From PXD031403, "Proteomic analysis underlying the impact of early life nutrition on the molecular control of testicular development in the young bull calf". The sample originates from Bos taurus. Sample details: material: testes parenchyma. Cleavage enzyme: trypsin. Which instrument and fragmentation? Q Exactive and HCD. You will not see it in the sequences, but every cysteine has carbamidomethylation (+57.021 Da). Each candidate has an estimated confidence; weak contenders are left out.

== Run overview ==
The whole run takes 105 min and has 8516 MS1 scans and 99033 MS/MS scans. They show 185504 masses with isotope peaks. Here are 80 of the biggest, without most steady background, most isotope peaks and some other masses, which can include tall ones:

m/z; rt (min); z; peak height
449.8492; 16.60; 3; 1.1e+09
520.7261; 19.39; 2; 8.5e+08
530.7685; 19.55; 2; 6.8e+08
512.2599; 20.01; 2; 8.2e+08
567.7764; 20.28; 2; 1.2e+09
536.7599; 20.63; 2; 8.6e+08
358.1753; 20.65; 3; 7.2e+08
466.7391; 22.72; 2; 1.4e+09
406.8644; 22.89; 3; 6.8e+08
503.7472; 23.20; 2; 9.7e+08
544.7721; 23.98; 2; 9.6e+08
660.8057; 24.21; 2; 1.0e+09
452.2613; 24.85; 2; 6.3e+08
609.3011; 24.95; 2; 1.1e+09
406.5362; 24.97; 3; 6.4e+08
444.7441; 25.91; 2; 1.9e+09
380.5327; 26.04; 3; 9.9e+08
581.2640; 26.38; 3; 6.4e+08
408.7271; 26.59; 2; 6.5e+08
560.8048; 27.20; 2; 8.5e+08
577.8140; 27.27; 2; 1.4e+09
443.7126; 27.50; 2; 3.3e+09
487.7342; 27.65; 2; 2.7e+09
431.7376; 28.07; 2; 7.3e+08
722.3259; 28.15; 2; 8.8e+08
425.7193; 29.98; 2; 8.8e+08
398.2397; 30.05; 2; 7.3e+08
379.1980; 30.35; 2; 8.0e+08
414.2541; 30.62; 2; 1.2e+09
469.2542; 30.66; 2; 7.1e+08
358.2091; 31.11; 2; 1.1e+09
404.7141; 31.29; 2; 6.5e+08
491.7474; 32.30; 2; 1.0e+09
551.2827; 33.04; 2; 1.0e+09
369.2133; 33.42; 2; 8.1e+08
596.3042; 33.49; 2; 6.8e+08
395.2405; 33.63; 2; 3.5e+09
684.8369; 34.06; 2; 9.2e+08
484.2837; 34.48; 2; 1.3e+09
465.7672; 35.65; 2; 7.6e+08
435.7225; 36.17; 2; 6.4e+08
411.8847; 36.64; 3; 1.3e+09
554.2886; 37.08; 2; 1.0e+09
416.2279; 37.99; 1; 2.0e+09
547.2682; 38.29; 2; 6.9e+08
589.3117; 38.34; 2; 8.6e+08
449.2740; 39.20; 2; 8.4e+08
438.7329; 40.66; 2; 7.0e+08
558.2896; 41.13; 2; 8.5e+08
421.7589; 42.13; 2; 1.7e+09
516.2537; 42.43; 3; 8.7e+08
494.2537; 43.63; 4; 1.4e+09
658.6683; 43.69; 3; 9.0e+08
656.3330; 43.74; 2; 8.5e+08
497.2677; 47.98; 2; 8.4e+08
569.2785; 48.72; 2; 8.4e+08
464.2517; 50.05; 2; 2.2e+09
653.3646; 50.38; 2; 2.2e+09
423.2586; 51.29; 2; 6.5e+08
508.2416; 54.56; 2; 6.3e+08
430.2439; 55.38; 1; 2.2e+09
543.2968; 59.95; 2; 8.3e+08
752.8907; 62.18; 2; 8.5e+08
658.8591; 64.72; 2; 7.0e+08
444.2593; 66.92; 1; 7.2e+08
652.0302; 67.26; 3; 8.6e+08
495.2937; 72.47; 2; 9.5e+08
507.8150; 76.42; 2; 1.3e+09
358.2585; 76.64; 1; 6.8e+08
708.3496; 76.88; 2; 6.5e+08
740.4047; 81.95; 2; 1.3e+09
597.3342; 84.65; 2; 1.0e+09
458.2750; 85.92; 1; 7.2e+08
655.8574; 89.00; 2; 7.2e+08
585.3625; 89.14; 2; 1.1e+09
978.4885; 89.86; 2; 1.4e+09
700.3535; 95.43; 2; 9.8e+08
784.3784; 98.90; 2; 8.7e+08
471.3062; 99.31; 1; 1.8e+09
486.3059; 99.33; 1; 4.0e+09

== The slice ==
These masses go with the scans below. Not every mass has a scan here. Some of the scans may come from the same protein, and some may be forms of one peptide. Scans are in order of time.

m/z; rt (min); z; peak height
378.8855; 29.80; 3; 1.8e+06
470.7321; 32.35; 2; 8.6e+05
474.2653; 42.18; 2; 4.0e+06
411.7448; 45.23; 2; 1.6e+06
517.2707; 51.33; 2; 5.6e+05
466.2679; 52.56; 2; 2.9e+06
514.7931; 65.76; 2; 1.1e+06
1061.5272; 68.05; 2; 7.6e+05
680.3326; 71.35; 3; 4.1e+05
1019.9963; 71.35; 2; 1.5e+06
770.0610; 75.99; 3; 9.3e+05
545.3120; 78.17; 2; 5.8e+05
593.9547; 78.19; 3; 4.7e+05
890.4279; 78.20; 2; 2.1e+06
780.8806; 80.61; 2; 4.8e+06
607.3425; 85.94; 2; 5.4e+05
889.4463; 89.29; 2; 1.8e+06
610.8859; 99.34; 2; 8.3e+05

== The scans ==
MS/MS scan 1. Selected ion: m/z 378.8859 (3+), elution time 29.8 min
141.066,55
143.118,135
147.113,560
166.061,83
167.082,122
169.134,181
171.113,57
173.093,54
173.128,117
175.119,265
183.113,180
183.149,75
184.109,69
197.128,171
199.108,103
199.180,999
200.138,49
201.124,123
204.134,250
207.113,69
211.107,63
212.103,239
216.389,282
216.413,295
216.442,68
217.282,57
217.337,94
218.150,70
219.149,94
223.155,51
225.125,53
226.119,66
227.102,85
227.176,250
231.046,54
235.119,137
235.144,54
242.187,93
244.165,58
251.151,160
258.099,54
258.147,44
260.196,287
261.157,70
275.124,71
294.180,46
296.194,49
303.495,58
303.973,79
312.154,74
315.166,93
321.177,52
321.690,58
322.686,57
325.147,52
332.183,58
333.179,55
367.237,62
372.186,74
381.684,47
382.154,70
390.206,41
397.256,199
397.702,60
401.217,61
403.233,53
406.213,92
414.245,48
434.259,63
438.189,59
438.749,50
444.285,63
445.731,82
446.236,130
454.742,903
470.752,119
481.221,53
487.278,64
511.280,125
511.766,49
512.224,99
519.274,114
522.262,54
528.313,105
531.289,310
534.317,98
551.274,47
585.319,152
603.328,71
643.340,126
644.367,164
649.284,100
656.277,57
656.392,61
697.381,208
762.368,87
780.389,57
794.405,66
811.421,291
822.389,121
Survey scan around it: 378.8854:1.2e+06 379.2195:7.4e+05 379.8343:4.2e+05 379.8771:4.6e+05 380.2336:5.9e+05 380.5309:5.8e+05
Identified fragments: [(147.11, "y1 +K"), (260.20, "y2 +L"), (397.26, "y3 +H"), (534.32, "y4 +H"), (697.38, "y5 +Y"), (811.42, "y6 +N"), (406.21, "y6^2+"), (454.74, "y7^2+ +P"), (303.50, "y7^3+"), (511.28, "y8^2+ +L"), (227.18, "b2 +IL"), (242.19, "y2-18"), (794.41, "y6-17"), (397.70, "y6-17^2+"), (199.18, "a2"), (438.19, "int(YHH)"), (512.22, "int(PNYH)"), (551.27, "int(YHHL)"), (649.28, "int(PNYHH)"), (762.37, "int(PNYHHL)")]
Ranking:
* ILPNYHHLK - 99%
Source protein: Dynactin subunit 6 (DCTN6, Q148G7)

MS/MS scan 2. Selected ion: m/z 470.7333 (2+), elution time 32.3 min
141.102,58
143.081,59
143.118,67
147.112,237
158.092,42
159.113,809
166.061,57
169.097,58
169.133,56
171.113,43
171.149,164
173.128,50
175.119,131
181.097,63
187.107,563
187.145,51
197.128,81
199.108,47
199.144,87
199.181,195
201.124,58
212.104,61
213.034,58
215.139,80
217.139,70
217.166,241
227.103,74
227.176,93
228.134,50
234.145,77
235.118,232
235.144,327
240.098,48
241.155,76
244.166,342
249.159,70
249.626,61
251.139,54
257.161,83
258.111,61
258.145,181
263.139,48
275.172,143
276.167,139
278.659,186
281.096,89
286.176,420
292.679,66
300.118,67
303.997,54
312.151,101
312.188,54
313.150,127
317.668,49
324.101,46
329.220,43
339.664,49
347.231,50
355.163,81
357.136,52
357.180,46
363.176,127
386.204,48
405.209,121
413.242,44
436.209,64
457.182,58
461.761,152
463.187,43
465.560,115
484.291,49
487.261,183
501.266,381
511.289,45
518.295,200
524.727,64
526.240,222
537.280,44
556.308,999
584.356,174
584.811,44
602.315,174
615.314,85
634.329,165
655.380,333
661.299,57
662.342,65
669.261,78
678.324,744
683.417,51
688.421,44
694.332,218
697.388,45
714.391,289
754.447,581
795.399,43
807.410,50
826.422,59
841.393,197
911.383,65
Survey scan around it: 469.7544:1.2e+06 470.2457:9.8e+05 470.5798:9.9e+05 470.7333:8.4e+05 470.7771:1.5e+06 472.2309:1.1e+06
Identified fragments: [(175.12, "y1 +R"), (276.17, "y2 +T"), (405.21, "y3 +E"), (518.30, "y4 +L"), (678.32, "y5 +C"), (339.66, "y5^2+"), (841.39, "y6 +Y"), (263.14, "b2 +VY"), (158.09, "y1-17"), (501.27, "y4-17"), (251.14, "y4-17^2+"), (661.30, "y5-17"), (235.14, "a2")]
Ranking:
* VYCLETR - 99%
Source protein: Mitofusin 2 (MFN2, A0AAF6DM48)
Further peaks fit a co-eluting peptide: PHQYPALTPEQK, 3+, precursor 470.25. Ions: y1 147.11, b2 235.12, y2 275.17, b3 363.18, b4 526.24, y5 602.32, b6 694.33, b7 807.41

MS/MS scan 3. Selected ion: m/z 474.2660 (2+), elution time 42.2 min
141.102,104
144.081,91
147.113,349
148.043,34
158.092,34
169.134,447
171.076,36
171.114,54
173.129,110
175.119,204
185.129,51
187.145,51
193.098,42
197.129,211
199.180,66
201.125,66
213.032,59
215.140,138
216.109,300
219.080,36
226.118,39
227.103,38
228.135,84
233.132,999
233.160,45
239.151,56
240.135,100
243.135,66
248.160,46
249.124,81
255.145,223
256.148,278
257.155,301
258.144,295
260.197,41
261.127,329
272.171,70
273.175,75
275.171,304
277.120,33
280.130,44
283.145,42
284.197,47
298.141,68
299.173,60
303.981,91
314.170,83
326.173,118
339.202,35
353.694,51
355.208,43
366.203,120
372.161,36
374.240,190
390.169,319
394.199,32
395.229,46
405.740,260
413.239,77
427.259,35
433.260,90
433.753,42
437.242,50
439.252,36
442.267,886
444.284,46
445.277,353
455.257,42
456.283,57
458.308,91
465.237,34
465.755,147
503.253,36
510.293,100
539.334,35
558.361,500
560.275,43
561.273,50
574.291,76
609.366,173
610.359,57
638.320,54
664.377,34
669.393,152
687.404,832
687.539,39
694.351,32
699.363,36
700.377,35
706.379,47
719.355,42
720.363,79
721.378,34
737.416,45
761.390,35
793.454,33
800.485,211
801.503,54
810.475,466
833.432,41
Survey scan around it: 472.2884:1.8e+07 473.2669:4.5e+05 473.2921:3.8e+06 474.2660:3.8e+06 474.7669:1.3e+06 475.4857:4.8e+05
Identified fragments: [(147.11, "y1 +K"), (275.17, "y2 +Q"), (374.24, "y3 +V"), (445.28, "y4 +A"), (558.36, "y5 +L"), (687.40, "y6 +E"), (800.49, "y7 +L"), (261.13, "b2 +M[Oxidation]L"), (390.17, "b3 +E"), (503.25, "b4 +L"), (574.29, "b5 +A"), (258.14, "y2-17"), (669.39, "y6-18"), (197.13, "b2-64"), (326.17, "b3-64"), (372.16, "b3-18"), (510.29, "b5-64"), (737.42, "b7-64"), (233.13, "a2"), (442.27, "parent-64^2+"), (465.76, "parent-17^2+"), (284.20, "int(LAV)"), (299.17, "int(AVQ)"), (314.17, "int(ELA)"), (413.24, "int(ELAV)"), (427.26, "int(LELA)")]
Ranking:
* M[Oxidation]LELAVQK - 99%
Source protein: 26S proteasome non-ATPase regulatory subunit 7 (PSMD7, Q3ZBD0)

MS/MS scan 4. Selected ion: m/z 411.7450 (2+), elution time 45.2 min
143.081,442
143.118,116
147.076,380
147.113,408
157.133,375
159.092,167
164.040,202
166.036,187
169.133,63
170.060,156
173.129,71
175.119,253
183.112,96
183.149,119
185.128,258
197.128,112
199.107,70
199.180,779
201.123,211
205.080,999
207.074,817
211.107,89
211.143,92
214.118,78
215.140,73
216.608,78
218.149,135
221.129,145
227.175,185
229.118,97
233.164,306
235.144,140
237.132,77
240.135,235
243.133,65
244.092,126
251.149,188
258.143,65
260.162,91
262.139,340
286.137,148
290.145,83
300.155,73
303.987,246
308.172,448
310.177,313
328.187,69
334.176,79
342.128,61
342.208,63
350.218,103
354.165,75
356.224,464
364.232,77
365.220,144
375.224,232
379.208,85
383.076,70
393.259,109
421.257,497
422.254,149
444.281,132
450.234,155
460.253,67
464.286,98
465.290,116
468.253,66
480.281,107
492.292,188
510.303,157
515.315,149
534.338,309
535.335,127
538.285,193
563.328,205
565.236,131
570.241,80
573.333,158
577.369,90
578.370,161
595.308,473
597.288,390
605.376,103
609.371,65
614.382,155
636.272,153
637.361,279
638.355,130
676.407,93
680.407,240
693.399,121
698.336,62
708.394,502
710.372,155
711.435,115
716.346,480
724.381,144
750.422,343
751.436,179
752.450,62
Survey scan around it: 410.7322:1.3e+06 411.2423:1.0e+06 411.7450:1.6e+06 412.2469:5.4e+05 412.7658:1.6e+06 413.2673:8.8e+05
Identified fragments: [(147.08, "y1 +Q"), (260.16, "y2 +L"), (510.30, "y4 +HL"), (609.37, "y5 +V"), (680.41, "y6 +A"), (143.08, "b2 +AA"), (214.12, "b3 +A"), (563.33, "b6 +VHL"), (676.41, "b7 +L"), (243.13, "y2-17"), (492.29, "y4-18"), (535.34, "a6")]
Ranking:
* AAAVHLLQ - 90%
Source protein: Tetratricopeptide repeat protein 38 (TTC38, A0A3Q1M6S8)
Further peaks fit a co-eluting peptide: AGDLVFAK, 2+, precursor 410.73. Ions: y1 147.11, y2 218.15, b3 244.09, y3 365.22, y4 464.29, y5 577.37

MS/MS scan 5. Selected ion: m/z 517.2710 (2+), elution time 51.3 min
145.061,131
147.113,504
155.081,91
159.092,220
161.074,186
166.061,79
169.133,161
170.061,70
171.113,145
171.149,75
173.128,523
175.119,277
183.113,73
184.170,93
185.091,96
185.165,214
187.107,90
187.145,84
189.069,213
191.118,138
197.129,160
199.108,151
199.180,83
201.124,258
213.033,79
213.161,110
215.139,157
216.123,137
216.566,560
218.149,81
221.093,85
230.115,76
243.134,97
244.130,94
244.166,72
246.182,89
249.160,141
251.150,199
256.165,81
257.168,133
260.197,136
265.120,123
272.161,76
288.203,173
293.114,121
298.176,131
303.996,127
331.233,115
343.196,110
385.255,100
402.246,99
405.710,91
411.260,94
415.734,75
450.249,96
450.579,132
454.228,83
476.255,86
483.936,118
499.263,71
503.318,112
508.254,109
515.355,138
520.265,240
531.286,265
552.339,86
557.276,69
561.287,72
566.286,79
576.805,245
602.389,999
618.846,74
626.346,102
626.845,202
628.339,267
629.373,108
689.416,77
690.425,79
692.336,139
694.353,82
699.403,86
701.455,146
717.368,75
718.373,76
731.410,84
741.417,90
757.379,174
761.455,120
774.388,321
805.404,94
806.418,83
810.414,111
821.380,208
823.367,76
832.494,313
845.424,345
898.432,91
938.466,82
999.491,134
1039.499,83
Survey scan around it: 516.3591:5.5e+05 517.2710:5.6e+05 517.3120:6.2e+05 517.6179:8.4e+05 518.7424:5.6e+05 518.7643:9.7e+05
Identified fragments: [(175.12, "y1 +R"), (288.20, "y2 +I"), (402.25, "y3 +N"), (531.29, "y4 +E"), (628.34, "y5 +P"), (741.42, "y6 +L"), (293.11, "b2 +YE"), (265.12, "a2")]
Ranking:
* YELPENIR - 90%
Source protein: Chromosome 11 C9orf78 homolog (C11H9orf78, A0AAA9TYF0)

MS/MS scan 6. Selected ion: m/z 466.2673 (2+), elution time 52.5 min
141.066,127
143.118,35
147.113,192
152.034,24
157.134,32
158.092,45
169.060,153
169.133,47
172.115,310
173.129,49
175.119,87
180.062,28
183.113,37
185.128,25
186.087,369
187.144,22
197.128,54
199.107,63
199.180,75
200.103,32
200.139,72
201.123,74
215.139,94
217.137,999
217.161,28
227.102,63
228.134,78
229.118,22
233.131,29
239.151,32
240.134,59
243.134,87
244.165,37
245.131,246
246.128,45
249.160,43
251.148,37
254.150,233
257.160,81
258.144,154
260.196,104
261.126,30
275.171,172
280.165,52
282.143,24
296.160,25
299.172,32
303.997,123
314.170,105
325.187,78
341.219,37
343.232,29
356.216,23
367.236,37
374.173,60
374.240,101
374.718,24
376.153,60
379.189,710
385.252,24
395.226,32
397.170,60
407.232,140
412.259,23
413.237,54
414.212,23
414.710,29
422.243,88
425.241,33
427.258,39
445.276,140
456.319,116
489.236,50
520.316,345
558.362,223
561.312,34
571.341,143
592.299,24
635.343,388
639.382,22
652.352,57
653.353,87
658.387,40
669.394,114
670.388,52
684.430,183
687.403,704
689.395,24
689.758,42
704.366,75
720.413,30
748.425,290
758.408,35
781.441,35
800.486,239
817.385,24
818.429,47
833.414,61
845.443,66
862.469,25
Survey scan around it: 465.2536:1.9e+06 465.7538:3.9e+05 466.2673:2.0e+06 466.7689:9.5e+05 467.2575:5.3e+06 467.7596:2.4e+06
Relative to scan 3, this peptide measures about 16.00 Da lighter. Shared peaks include scan 3's y1, y2, y3, y4, y5, y6 and y7. Shifted by that mass: scan 3's b2 to 245.13, b3 to 374.17.
Identified fragments: [(147.11, "y1 +K"), (275.17, "y2 +Q"), (374.24, "y3 +V"), (445.28, "y4 +A"), (558.36, "y5 +L"), (687.40, "y6 +E"), (800.49, "y7 +L"), (245.13, "b2 +ML"), (374.17, "b3 +E"), (257.16, "y2-18"), (258.14, "y2-17"), (669.39, "y6-18"), (217.14, "a2"), (296.16, "int(ELA-18)"), (314.17, "int(ELA)"), (356.22, "int(LEL)"), (413.24, "int(ELAV)"), (427.26, "int(LELA)")]
Ranking:
* MLELAVQK - 98%
Source protein: 26S proteasome non-ATPase regulatory subunit 7 (PSMD7, Q3ZBD0)
Further peaks fit a co-eluting peptide: ANLDIM[Oxidation]IK, 2+, precursor 467.26. Ions: b2 186.09, y2 260.20, b3 299.17, y3 407.23, y4 520.32, y5 635.34, y6 748.43, y7 862.47

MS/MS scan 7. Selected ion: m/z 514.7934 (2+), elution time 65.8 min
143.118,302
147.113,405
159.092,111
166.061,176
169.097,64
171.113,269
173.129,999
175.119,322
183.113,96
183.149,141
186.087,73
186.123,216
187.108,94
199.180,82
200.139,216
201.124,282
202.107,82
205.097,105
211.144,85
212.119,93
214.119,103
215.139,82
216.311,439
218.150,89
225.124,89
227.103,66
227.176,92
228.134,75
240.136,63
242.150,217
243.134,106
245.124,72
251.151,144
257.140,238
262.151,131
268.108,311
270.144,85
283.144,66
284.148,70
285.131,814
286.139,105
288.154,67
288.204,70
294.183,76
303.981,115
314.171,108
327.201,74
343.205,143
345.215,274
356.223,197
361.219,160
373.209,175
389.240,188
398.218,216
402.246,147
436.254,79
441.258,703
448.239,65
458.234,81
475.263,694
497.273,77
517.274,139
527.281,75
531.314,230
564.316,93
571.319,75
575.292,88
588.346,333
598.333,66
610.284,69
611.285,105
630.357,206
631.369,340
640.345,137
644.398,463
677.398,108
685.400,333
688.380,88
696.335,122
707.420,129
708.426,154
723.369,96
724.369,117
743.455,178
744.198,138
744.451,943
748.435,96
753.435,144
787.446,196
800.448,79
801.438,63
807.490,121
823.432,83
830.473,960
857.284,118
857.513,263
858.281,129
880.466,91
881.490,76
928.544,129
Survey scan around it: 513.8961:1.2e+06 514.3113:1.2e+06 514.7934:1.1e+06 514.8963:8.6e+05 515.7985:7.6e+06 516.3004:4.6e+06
Identified fragments: [(147.11, "y1 +K"), (389.24, "y3 +LE"), (631.37, "y5 +LE"), (744.45, "y6 +L"), (441.26, "y7^2+ +H"), (285.13, "b2 +FH"), (398.22, "b3 +L"), (640.35, "b5 +LE"), (753.44, "b6 +L"), (257.14, "a2")]
Ranking:
* FHLLELEK - 99%
Source protein: Meis homeobox 1 (MEIS1, A0A3Q1MSD1)
Further peaks fit a co-eluting peptide: ETHSALGPALQAAFK, 3+, precursor 514.27. Ions: y2 294.18, y4 436.25, y5 564.32, y6 677.40, b7 696.34, y7 748.44

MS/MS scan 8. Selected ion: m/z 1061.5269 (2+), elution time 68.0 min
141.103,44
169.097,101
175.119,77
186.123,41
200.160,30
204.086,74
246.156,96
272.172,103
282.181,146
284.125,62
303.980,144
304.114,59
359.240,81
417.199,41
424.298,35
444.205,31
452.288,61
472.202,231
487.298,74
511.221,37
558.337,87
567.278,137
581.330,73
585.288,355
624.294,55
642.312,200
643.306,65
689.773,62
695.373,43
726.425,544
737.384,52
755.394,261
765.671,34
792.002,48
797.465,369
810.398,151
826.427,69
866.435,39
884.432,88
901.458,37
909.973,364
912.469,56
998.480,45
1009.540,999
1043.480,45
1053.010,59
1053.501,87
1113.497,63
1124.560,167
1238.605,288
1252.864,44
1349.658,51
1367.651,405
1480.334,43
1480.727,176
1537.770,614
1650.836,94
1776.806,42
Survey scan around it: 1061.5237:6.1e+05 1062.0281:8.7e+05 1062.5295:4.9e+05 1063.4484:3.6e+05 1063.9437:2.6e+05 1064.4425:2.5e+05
Identified fragments: [(175.12, "y1 +R"), (246.16, "y2 +A"), (359.24, "y3 +L"), (487.30, "y4 +Q"), (558.34, "y5 +A"), (726.43, "y7 +PA"), (797.47, "y8 +A"), (1009.54, "y10 +PD"), (1124.56, "y11 +D"), (1238.61, "y12 +N"), (1367.65, "y13 +E"), (1480.73, "y14 +L"), (1537.77, "y15 +G"), (1650.84, "y16 +L"), (909.97, "y18^2+ +PA"), (304.11, "b3 +TSD"), (472.20, "b5 +PA"), (585.29, "b6 +L"), (642.31, "b7 +G"), (755.39, "b8 +L"), (884.43, "b9 +E"), (998.48, "b10 +N"), (1113.50, "b11 +D"), (1349.66, "y13-18"), (901.46, "y18-17^2+"), (567.28, "b6-18"), (624.29, "b7-18"), (737.38, "b8-18"), (866.44, "b9-18"), (444.21, "a5"), (1053.01, "parent-17^2+"), (141.10, "int(PA-28)"), (169.10, "int(PA)"), (282.18, "int(PAL)"), (284.13, "int(DPA)"), (452.29, "int(PALGL)"), (581.33, "int(PALGLE)")]
Ranking:
* TSDPALGLENDPDAPAAQLAR - 99%
Source protein: Proprotein convertase subtilisin/kexin type 1 inhibitor (PCSK1N, F6Q794)

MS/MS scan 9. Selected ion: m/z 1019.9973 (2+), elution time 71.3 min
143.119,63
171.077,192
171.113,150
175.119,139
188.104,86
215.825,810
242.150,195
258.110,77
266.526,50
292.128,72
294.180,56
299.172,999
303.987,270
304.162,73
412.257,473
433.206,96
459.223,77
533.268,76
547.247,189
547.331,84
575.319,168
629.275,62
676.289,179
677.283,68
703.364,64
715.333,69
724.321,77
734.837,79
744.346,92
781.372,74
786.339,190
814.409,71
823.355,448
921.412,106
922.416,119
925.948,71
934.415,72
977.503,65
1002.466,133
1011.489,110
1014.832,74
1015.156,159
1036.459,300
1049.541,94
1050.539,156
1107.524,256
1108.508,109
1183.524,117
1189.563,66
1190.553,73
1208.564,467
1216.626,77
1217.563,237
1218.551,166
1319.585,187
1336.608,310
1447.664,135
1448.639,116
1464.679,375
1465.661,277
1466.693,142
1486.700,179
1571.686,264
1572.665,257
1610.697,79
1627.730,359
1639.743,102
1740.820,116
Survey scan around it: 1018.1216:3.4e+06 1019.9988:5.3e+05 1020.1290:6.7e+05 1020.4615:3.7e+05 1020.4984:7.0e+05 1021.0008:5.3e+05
Identified fragments: [(175.12, "y1 +R"), (304.16, "y2 +E"), (433.21, "y3 +E"), (547.25, "y4 +N"), (676.29, "y5 +E"), (823.36, "y6 +F"), (922.42, "y7 +V"), (1036.46, "y8 +N"), (1107.52, "y9 +A"), (1208.56, "y10 +T"), (1336.61, "y11 +Q"), (1464.68, "y12 +Q"), (1627.73, "y13 +Y"), (1740.82, "y14 +L"), (171.11, "b2 +AV"), (299.17, "b3 +Q"), (412.26, "b4 +L"), (575.32, "b5 +Y"), (703.36, "b6 +Q"), (1216.63, "b11"), (1190.55, "y10-18"), (1319.59, "y11-17"), (1447.66, "y12-17"), (724.32, "y12-17^2+"), (1610.70, "y13-17"), (925.95, "y15-18^2+"), (814.41, "b7-17"), (143.12, "a2"), (1011.49, "parent-17^2+"), (242.15, "int(QL)"), (292.13, "int(YQ)"), (533.27, "int(QLYQ)")]
Ranking:
* AVQLYQQTANVFENEER - 99%
Source protein: Gamma-soluble NSF attachment protein (NAPG, P81127)

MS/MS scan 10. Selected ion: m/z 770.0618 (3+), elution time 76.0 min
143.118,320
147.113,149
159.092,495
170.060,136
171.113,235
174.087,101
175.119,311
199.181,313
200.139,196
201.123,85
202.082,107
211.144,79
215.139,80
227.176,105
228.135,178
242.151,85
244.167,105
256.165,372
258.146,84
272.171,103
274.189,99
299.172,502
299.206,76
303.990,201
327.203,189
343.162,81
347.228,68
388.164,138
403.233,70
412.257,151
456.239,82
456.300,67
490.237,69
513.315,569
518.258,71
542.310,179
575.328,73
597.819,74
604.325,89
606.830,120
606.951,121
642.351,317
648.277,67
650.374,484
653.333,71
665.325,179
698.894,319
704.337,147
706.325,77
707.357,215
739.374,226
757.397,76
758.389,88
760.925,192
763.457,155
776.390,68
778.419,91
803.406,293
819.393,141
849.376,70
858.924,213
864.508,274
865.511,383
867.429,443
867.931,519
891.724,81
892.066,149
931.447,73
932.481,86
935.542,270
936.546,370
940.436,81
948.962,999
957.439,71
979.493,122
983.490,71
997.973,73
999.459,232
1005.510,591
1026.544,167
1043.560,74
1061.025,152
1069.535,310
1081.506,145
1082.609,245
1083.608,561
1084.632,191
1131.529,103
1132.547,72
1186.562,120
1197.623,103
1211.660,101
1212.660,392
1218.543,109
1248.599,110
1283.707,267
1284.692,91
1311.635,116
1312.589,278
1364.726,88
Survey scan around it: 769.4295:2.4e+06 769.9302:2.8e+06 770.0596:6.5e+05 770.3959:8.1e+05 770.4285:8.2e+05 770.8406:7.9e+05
Relative to scan 9, the neutral mass is about 269.18 Da heavier. Recurring here: scan 9's b2, b3, b4, b5 and y1.
Identified fragments: [(175.12, "y1 +R"), (653.33, "y10^2+"), (739.37, "y12^2+ +TA"), (803.41, "y13^2+ +Q"), (867.43, "y14^2+ +Q"), (948.96, "y15^2+ +Y"), (1005.51, "y16^2+ +L"), (1069.54, "y17^2+ +Q"), (171.11, "b2 +AV"), (299.17, "b3 +Q"), (412.26, "b4 +L"), (575.33, "b5 +Y"), (932.48, "b8 +QQT"), (858.92, "y14-17^2+"), (940.44, "y15-17^2+"), (1061.03, "y17-17^2+"), (143.12, "a2"), (867.93, "y14^2+ isotope")]
Ranking:
* AVQLYQQTANVFENEERLR - 99%
Source protein: Gamma-soluble NSF attachment protein (NAPG, P81127)

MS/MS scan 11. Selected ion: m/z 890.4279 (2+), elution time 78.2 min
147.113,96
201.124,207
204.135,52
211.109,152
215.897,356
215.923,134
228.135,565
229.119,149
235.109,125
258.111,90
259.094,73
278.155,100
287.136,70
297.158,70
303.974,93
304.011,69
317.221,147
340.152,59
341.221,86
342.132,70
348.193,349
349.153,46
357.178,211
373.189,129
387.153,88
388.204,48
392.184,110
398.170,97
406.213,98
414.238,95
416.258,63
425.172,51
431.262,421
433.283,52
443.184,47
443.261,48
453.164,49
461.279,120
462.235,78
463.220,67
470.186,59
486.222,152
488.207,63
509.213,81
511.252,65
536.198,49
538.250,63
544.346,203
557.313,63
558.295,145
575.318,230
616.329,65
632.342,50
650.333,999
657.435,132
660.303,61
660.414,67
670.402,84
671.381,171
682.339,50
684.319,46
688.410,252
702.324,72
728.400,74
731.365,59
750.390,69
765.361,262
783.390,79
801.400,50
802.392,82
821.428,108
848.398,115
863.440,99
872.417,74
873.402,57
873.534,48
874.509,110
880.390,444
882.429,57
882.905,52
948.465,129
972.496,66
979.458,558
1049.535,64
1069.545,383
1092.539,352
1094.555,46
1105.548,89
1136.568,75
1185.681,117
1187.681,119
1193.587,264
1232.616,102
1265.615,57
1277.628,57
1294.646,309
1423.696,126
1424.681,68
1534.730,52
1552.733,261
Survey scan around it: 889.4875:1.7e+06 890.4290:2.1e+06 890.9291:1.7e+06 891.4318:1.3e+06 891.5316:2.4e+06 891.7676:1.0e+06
Identified fragments: [(147.11, "y1 +K"), (278.16, "y2 +M"), (406.21, "y3 +Q"), (650.33, "y5 +PF"), (765.36, "y6 +D"), (880.39, "y7 +D"), (979.46, "y8 +V"), (1092.54, "y9 +L"), (1193.59, "y10 +T"), (1294.65, "y11 +T"), (1423.70, "y12 +E"), (1552.73, "y13 +E"), (228.14, "b2 +VQ"), (357.18, "b3 +E"), (486.22, "b4 +E"), (801.40, "b7 +TTL"), (388.20, "y3-18"), (211.11, "b2-17"), (340.15, "b3-17"), (783.39, "b7-18"), (373.19, "int(PFQ)"), (387.15, "int(QEE)")]
Ranking:
* VQEETTLVDDPFQMK - 99%
Source protein: Chromosome 11 C9orf78 homolog (C11H9orf78, A0AAA9TYF0)

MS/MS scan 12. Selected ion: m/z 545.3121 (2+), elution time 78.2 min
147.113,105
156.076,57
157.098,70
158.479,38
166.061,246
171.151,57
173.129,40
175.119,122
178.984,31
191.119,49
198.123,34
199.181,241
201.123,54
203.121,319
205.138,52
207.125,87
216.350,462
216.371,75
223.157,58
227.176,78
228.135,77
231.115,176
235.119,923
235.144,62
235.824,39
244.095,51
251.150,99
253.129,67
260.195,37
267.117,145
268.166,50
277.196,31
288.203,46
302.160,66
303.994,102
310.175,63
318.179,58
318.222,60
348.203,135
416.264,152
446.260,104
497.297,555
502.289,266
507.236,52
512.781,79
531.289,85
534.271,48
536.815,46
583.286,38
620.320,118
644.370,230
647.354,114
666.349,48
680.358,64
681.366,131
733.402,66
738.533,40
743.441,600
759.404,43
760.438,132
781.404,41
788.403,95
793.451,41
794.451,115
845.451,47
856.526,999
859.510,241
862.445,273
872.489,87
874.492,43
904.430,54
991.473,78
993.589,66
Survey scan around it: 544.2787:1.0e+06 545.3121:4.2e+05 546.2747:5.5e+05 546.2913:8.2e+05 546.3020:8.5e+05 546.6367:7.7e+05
Identified fragments: [(147.11, "y1 +K"), (260.20, "y2 +L"), (534.27, "y4 +CN"), (647.35, "y5 +L"), (760.44, "y6 +L"), (859.51, "y7 +V"), (231.12, "b2 +MV"), (203.12, "a2")]
Ranking:
* MVVLLCNLK - 85%
Source protein: Aminoacyl tRNA synthetase complex interacting multifunctional protein 1 (AIMP1, Q3ZBX5)

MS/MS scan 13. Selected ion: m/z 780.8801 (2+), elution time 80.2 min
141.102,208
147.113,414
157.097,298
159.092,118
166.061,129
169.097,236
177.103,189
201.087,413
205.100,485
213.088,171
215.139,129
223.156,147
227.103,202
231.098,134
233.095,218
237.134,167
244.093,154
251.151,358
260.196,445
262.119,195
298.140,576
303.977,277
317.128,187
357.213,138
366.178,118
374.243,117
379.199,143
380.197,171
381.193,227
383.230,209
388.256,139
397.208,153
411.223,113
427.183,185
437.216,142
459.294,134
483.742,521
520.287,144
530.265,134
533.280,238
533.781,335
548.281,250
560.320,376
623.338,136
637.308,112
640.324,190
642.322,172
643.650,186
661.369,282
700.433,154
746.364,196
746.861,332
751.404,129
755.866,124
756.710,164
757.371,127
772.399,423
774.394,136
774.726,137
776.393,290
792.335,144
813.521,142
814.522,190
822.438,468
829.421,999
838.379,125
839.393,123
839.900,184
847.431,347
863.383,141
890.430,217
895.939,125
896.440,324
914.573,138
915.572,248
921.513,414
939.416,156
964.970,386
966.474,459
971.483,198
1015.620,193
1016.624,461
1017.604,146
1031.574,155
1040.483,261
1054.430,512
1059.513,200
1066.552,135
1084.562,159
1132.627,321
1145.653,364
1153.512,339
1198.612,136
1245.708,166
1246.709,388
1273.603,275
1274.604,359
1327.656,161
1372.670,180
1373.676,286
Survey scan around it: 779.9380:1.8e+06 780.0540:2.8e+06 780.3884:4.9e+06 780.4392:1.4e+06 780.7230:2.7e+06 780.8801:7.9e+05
Identified fragments: [(147.11, "y1 +K"), (260.20, "y2 +I"), (623.34, "y5 +FSE"), (751.40, "y6 +Q"), (822.44, "y7 +A"), (921.51, "y8 +V"), (1084.56, "y9 +Y"), (1198.61, "y10 +N"), (1327.66, "y11 +E"), (233.10, "b2 +TM"), (1066.55, "y9-18"), (533.78, "y9-18^2+"), (792.34, "b7-17"), (1153.51, "b10-18"), (205.10, "a2")]
Ranking:
* TMENYVAQFSEIK selected as M+1 - 99%
Source protein: Bridging integrator 2 (BIN2, A4FUG5)

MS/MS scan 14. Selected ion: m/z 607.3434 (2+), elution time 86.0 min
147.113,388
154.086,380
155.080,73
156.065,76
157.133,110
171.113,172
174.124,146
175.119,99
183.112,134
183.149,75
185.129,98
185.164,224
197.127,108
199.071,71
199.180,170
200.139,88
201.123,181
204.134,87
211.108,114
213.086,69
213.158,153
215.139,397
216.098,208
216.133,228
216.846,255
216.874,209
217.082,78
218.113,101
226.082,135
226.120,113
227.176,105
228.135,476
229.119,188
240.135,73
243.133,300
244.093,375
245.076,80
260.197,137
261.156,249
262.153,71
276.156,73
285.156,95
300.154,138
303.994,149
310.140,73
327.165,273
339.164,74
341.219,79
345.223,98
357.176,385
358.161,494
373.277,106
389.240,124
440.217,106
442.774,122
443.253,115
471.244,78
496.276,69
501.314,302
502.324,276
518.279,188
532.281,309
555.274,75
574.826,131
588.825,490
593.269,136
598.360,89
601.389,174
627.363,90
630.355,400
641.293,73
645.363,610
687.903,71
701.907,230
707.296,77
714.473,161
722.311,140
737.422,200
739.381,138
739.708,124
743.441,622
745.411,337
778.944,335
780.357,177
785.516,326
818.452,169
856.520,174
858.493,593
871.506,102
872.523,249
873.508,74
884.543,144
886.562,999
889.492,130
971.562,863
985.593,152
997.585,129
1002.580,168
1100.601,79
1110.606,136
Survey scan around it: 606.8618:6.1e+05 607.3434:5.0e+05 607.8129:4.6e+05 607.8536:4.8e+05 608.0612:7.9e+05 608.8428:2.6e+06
Identified fragments: [(175.12, "y1 +R"), (345.22, "y3 +GL"), (501.31, "y5 +GV"), (630.36, "y6 +E"), (743.44, "y7 +L"), (856.52, "y8 +I"), (971.56, "y9 +D"), (1100.60, "y10 +E"), (243.13, "b2 +LE"), (358.16, "b3 +D"), (471.24, "b4 +I"), (215.14, "a2"), (443.25, "a4")]
Ranking:
* LEDILEGVGLR - 99%
Source protein: Haloacid dehalogenase-like hydrolase domain-containing protein 3 (HDHD3, Q5E9D6)
Further peaks fit a co-eluting peptide: NELLNEILEK, 2+, precursor 607.83. Ions: y1 147.11, b2 244.09, y2 276.16, b3 357.18, y3 389.24, y4 502.32, y6 745.41, y7 858.49

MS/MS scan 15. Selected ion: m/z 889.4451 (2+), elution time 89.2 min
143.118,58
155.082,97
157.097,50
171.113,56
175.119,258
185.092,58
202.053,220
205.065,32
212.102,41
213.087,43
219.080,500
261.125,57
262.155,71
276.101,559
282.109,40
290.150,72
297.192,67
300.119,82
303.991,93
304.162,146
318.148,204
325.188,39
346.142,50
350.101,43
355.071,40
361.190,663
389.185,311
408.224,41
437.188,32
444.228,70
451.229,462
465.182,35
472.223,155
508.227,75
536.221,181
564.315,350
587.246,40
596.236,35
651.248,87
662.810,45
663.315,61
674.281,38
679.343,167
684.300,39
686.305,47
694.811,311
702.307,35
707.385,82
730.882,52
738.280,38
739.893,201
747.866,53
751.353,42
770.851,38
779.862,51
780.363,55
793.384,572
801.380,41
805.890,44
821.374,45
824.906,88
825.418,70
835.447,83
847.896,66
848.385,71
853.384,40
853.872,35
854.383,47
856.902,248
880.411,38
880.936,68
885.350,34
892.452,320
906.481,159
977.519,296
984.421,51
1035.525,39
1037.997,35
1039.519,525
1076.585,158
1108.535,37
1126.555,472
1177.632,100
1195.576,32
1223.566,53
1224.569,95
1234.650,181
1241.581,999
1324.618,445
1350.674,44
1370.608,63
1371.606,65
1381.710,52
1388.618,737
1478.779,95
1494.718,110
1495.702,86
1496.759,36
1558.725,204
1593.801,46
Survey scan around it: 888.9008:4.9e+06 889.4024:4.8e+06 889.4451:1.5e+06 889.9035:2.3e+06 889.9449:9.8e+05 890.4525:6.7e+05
Identified fragments: [(175.12, "y1 +R"), (707.39, "y6"), (835.45, "y7 +Q"), (906.48, "y8 +A"), (977.52, "y9 +A"), (1076.59, "y10 +V"), (1177.63, "y11 +T"), (1234.65, "y12 +G"), (1478.78, "y14 +PF"), (739.89, "y14^2+"), (1593.80, "y15 +D"), (185.09, "b2 +SP"), (300.12, "b3 +D"), (702.31, "b7"), (801.38, "b8 +V"), (730.88, "y14-18^2+"), (282.11, "b3-18"), (684.30, "b7-18"), (157.10, "a2"), (880.94, "parent-17^2+")]
Ranking:
* SPDPFGTVAAQSLNFAR - 75%

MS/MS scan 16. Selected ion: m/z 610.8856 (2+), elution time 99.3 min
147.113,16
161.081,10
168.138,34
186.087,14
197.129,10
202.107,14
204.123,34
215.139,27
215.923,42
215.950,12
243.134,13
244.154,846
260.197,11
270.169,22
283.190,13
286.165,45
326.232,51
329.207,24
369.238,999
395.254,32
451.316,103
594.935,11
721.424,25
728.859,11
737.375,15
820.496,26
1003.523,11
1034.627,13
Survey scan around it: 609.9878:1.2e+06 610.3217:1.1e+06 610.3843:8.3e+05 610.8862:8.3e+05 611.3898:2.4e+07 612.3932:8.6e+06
Identified fragments: no assignments
Ranking: no reliable match

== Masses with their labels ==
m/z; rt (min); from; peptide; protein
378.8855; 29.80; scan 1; ILPNYHHLK; DCTN6
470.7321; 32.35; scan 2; VYCLETR; MFN2
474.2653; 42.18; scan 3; M[Oxidation]LELAVQK; PSMD7
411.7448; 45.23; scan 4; AAAVHLLQ; TTC38
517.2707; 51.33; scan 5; YELPENIR; C11H9orf78
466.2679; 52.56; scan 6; MLELAVQK; PSMD7
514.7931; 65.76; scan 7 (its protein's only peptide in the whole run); FHLLELEK; MEIS1 (rests on one peptide)
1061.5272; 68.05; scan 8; TSDPALGLENDPDAPAAQLAR; PCSK1N
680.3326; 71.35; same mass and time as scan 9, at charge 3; AVQLYQQTANVFENEER; NAPG
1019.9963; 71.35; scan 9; AVQLYQQTANVFENEER; NAPG
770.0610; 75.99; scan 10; AVQLYQQTANVFENEERLR; NAPG
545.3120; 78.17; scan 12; MVVLLCNLK; AIMP1
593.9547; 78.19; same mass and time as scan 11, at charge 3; VQEETTLVDDPFQMK; C11H9orf78
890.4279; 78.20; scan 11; VQEETTLVDDPFQMK; C11H9orf78
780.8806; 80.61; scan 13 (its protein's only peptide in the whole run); TMENYVAQFSEIK selected as M+1; BIN2 (rests on one peptide)
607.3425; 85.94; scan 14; LEDILEGVGLR; HDHD3
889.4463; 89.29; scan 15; SPDPFGTVAAQSLNFAR (uncertain); -
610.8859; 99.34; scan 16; no label; -

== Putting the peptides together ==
- Scans 5 and 11: 2 peptides of Chromosome 11 C9orf78 homolog (C11H9orf78, A0AAA9TYF0). These scans cover residues 58-72 and 147-154 of its 289 residues.
- Scans 9 and 10: 2 peptides of Gamma-soluble NSF attachment protein (NAPG, P81127). These scans cover residues 133-151 of its 312 residues.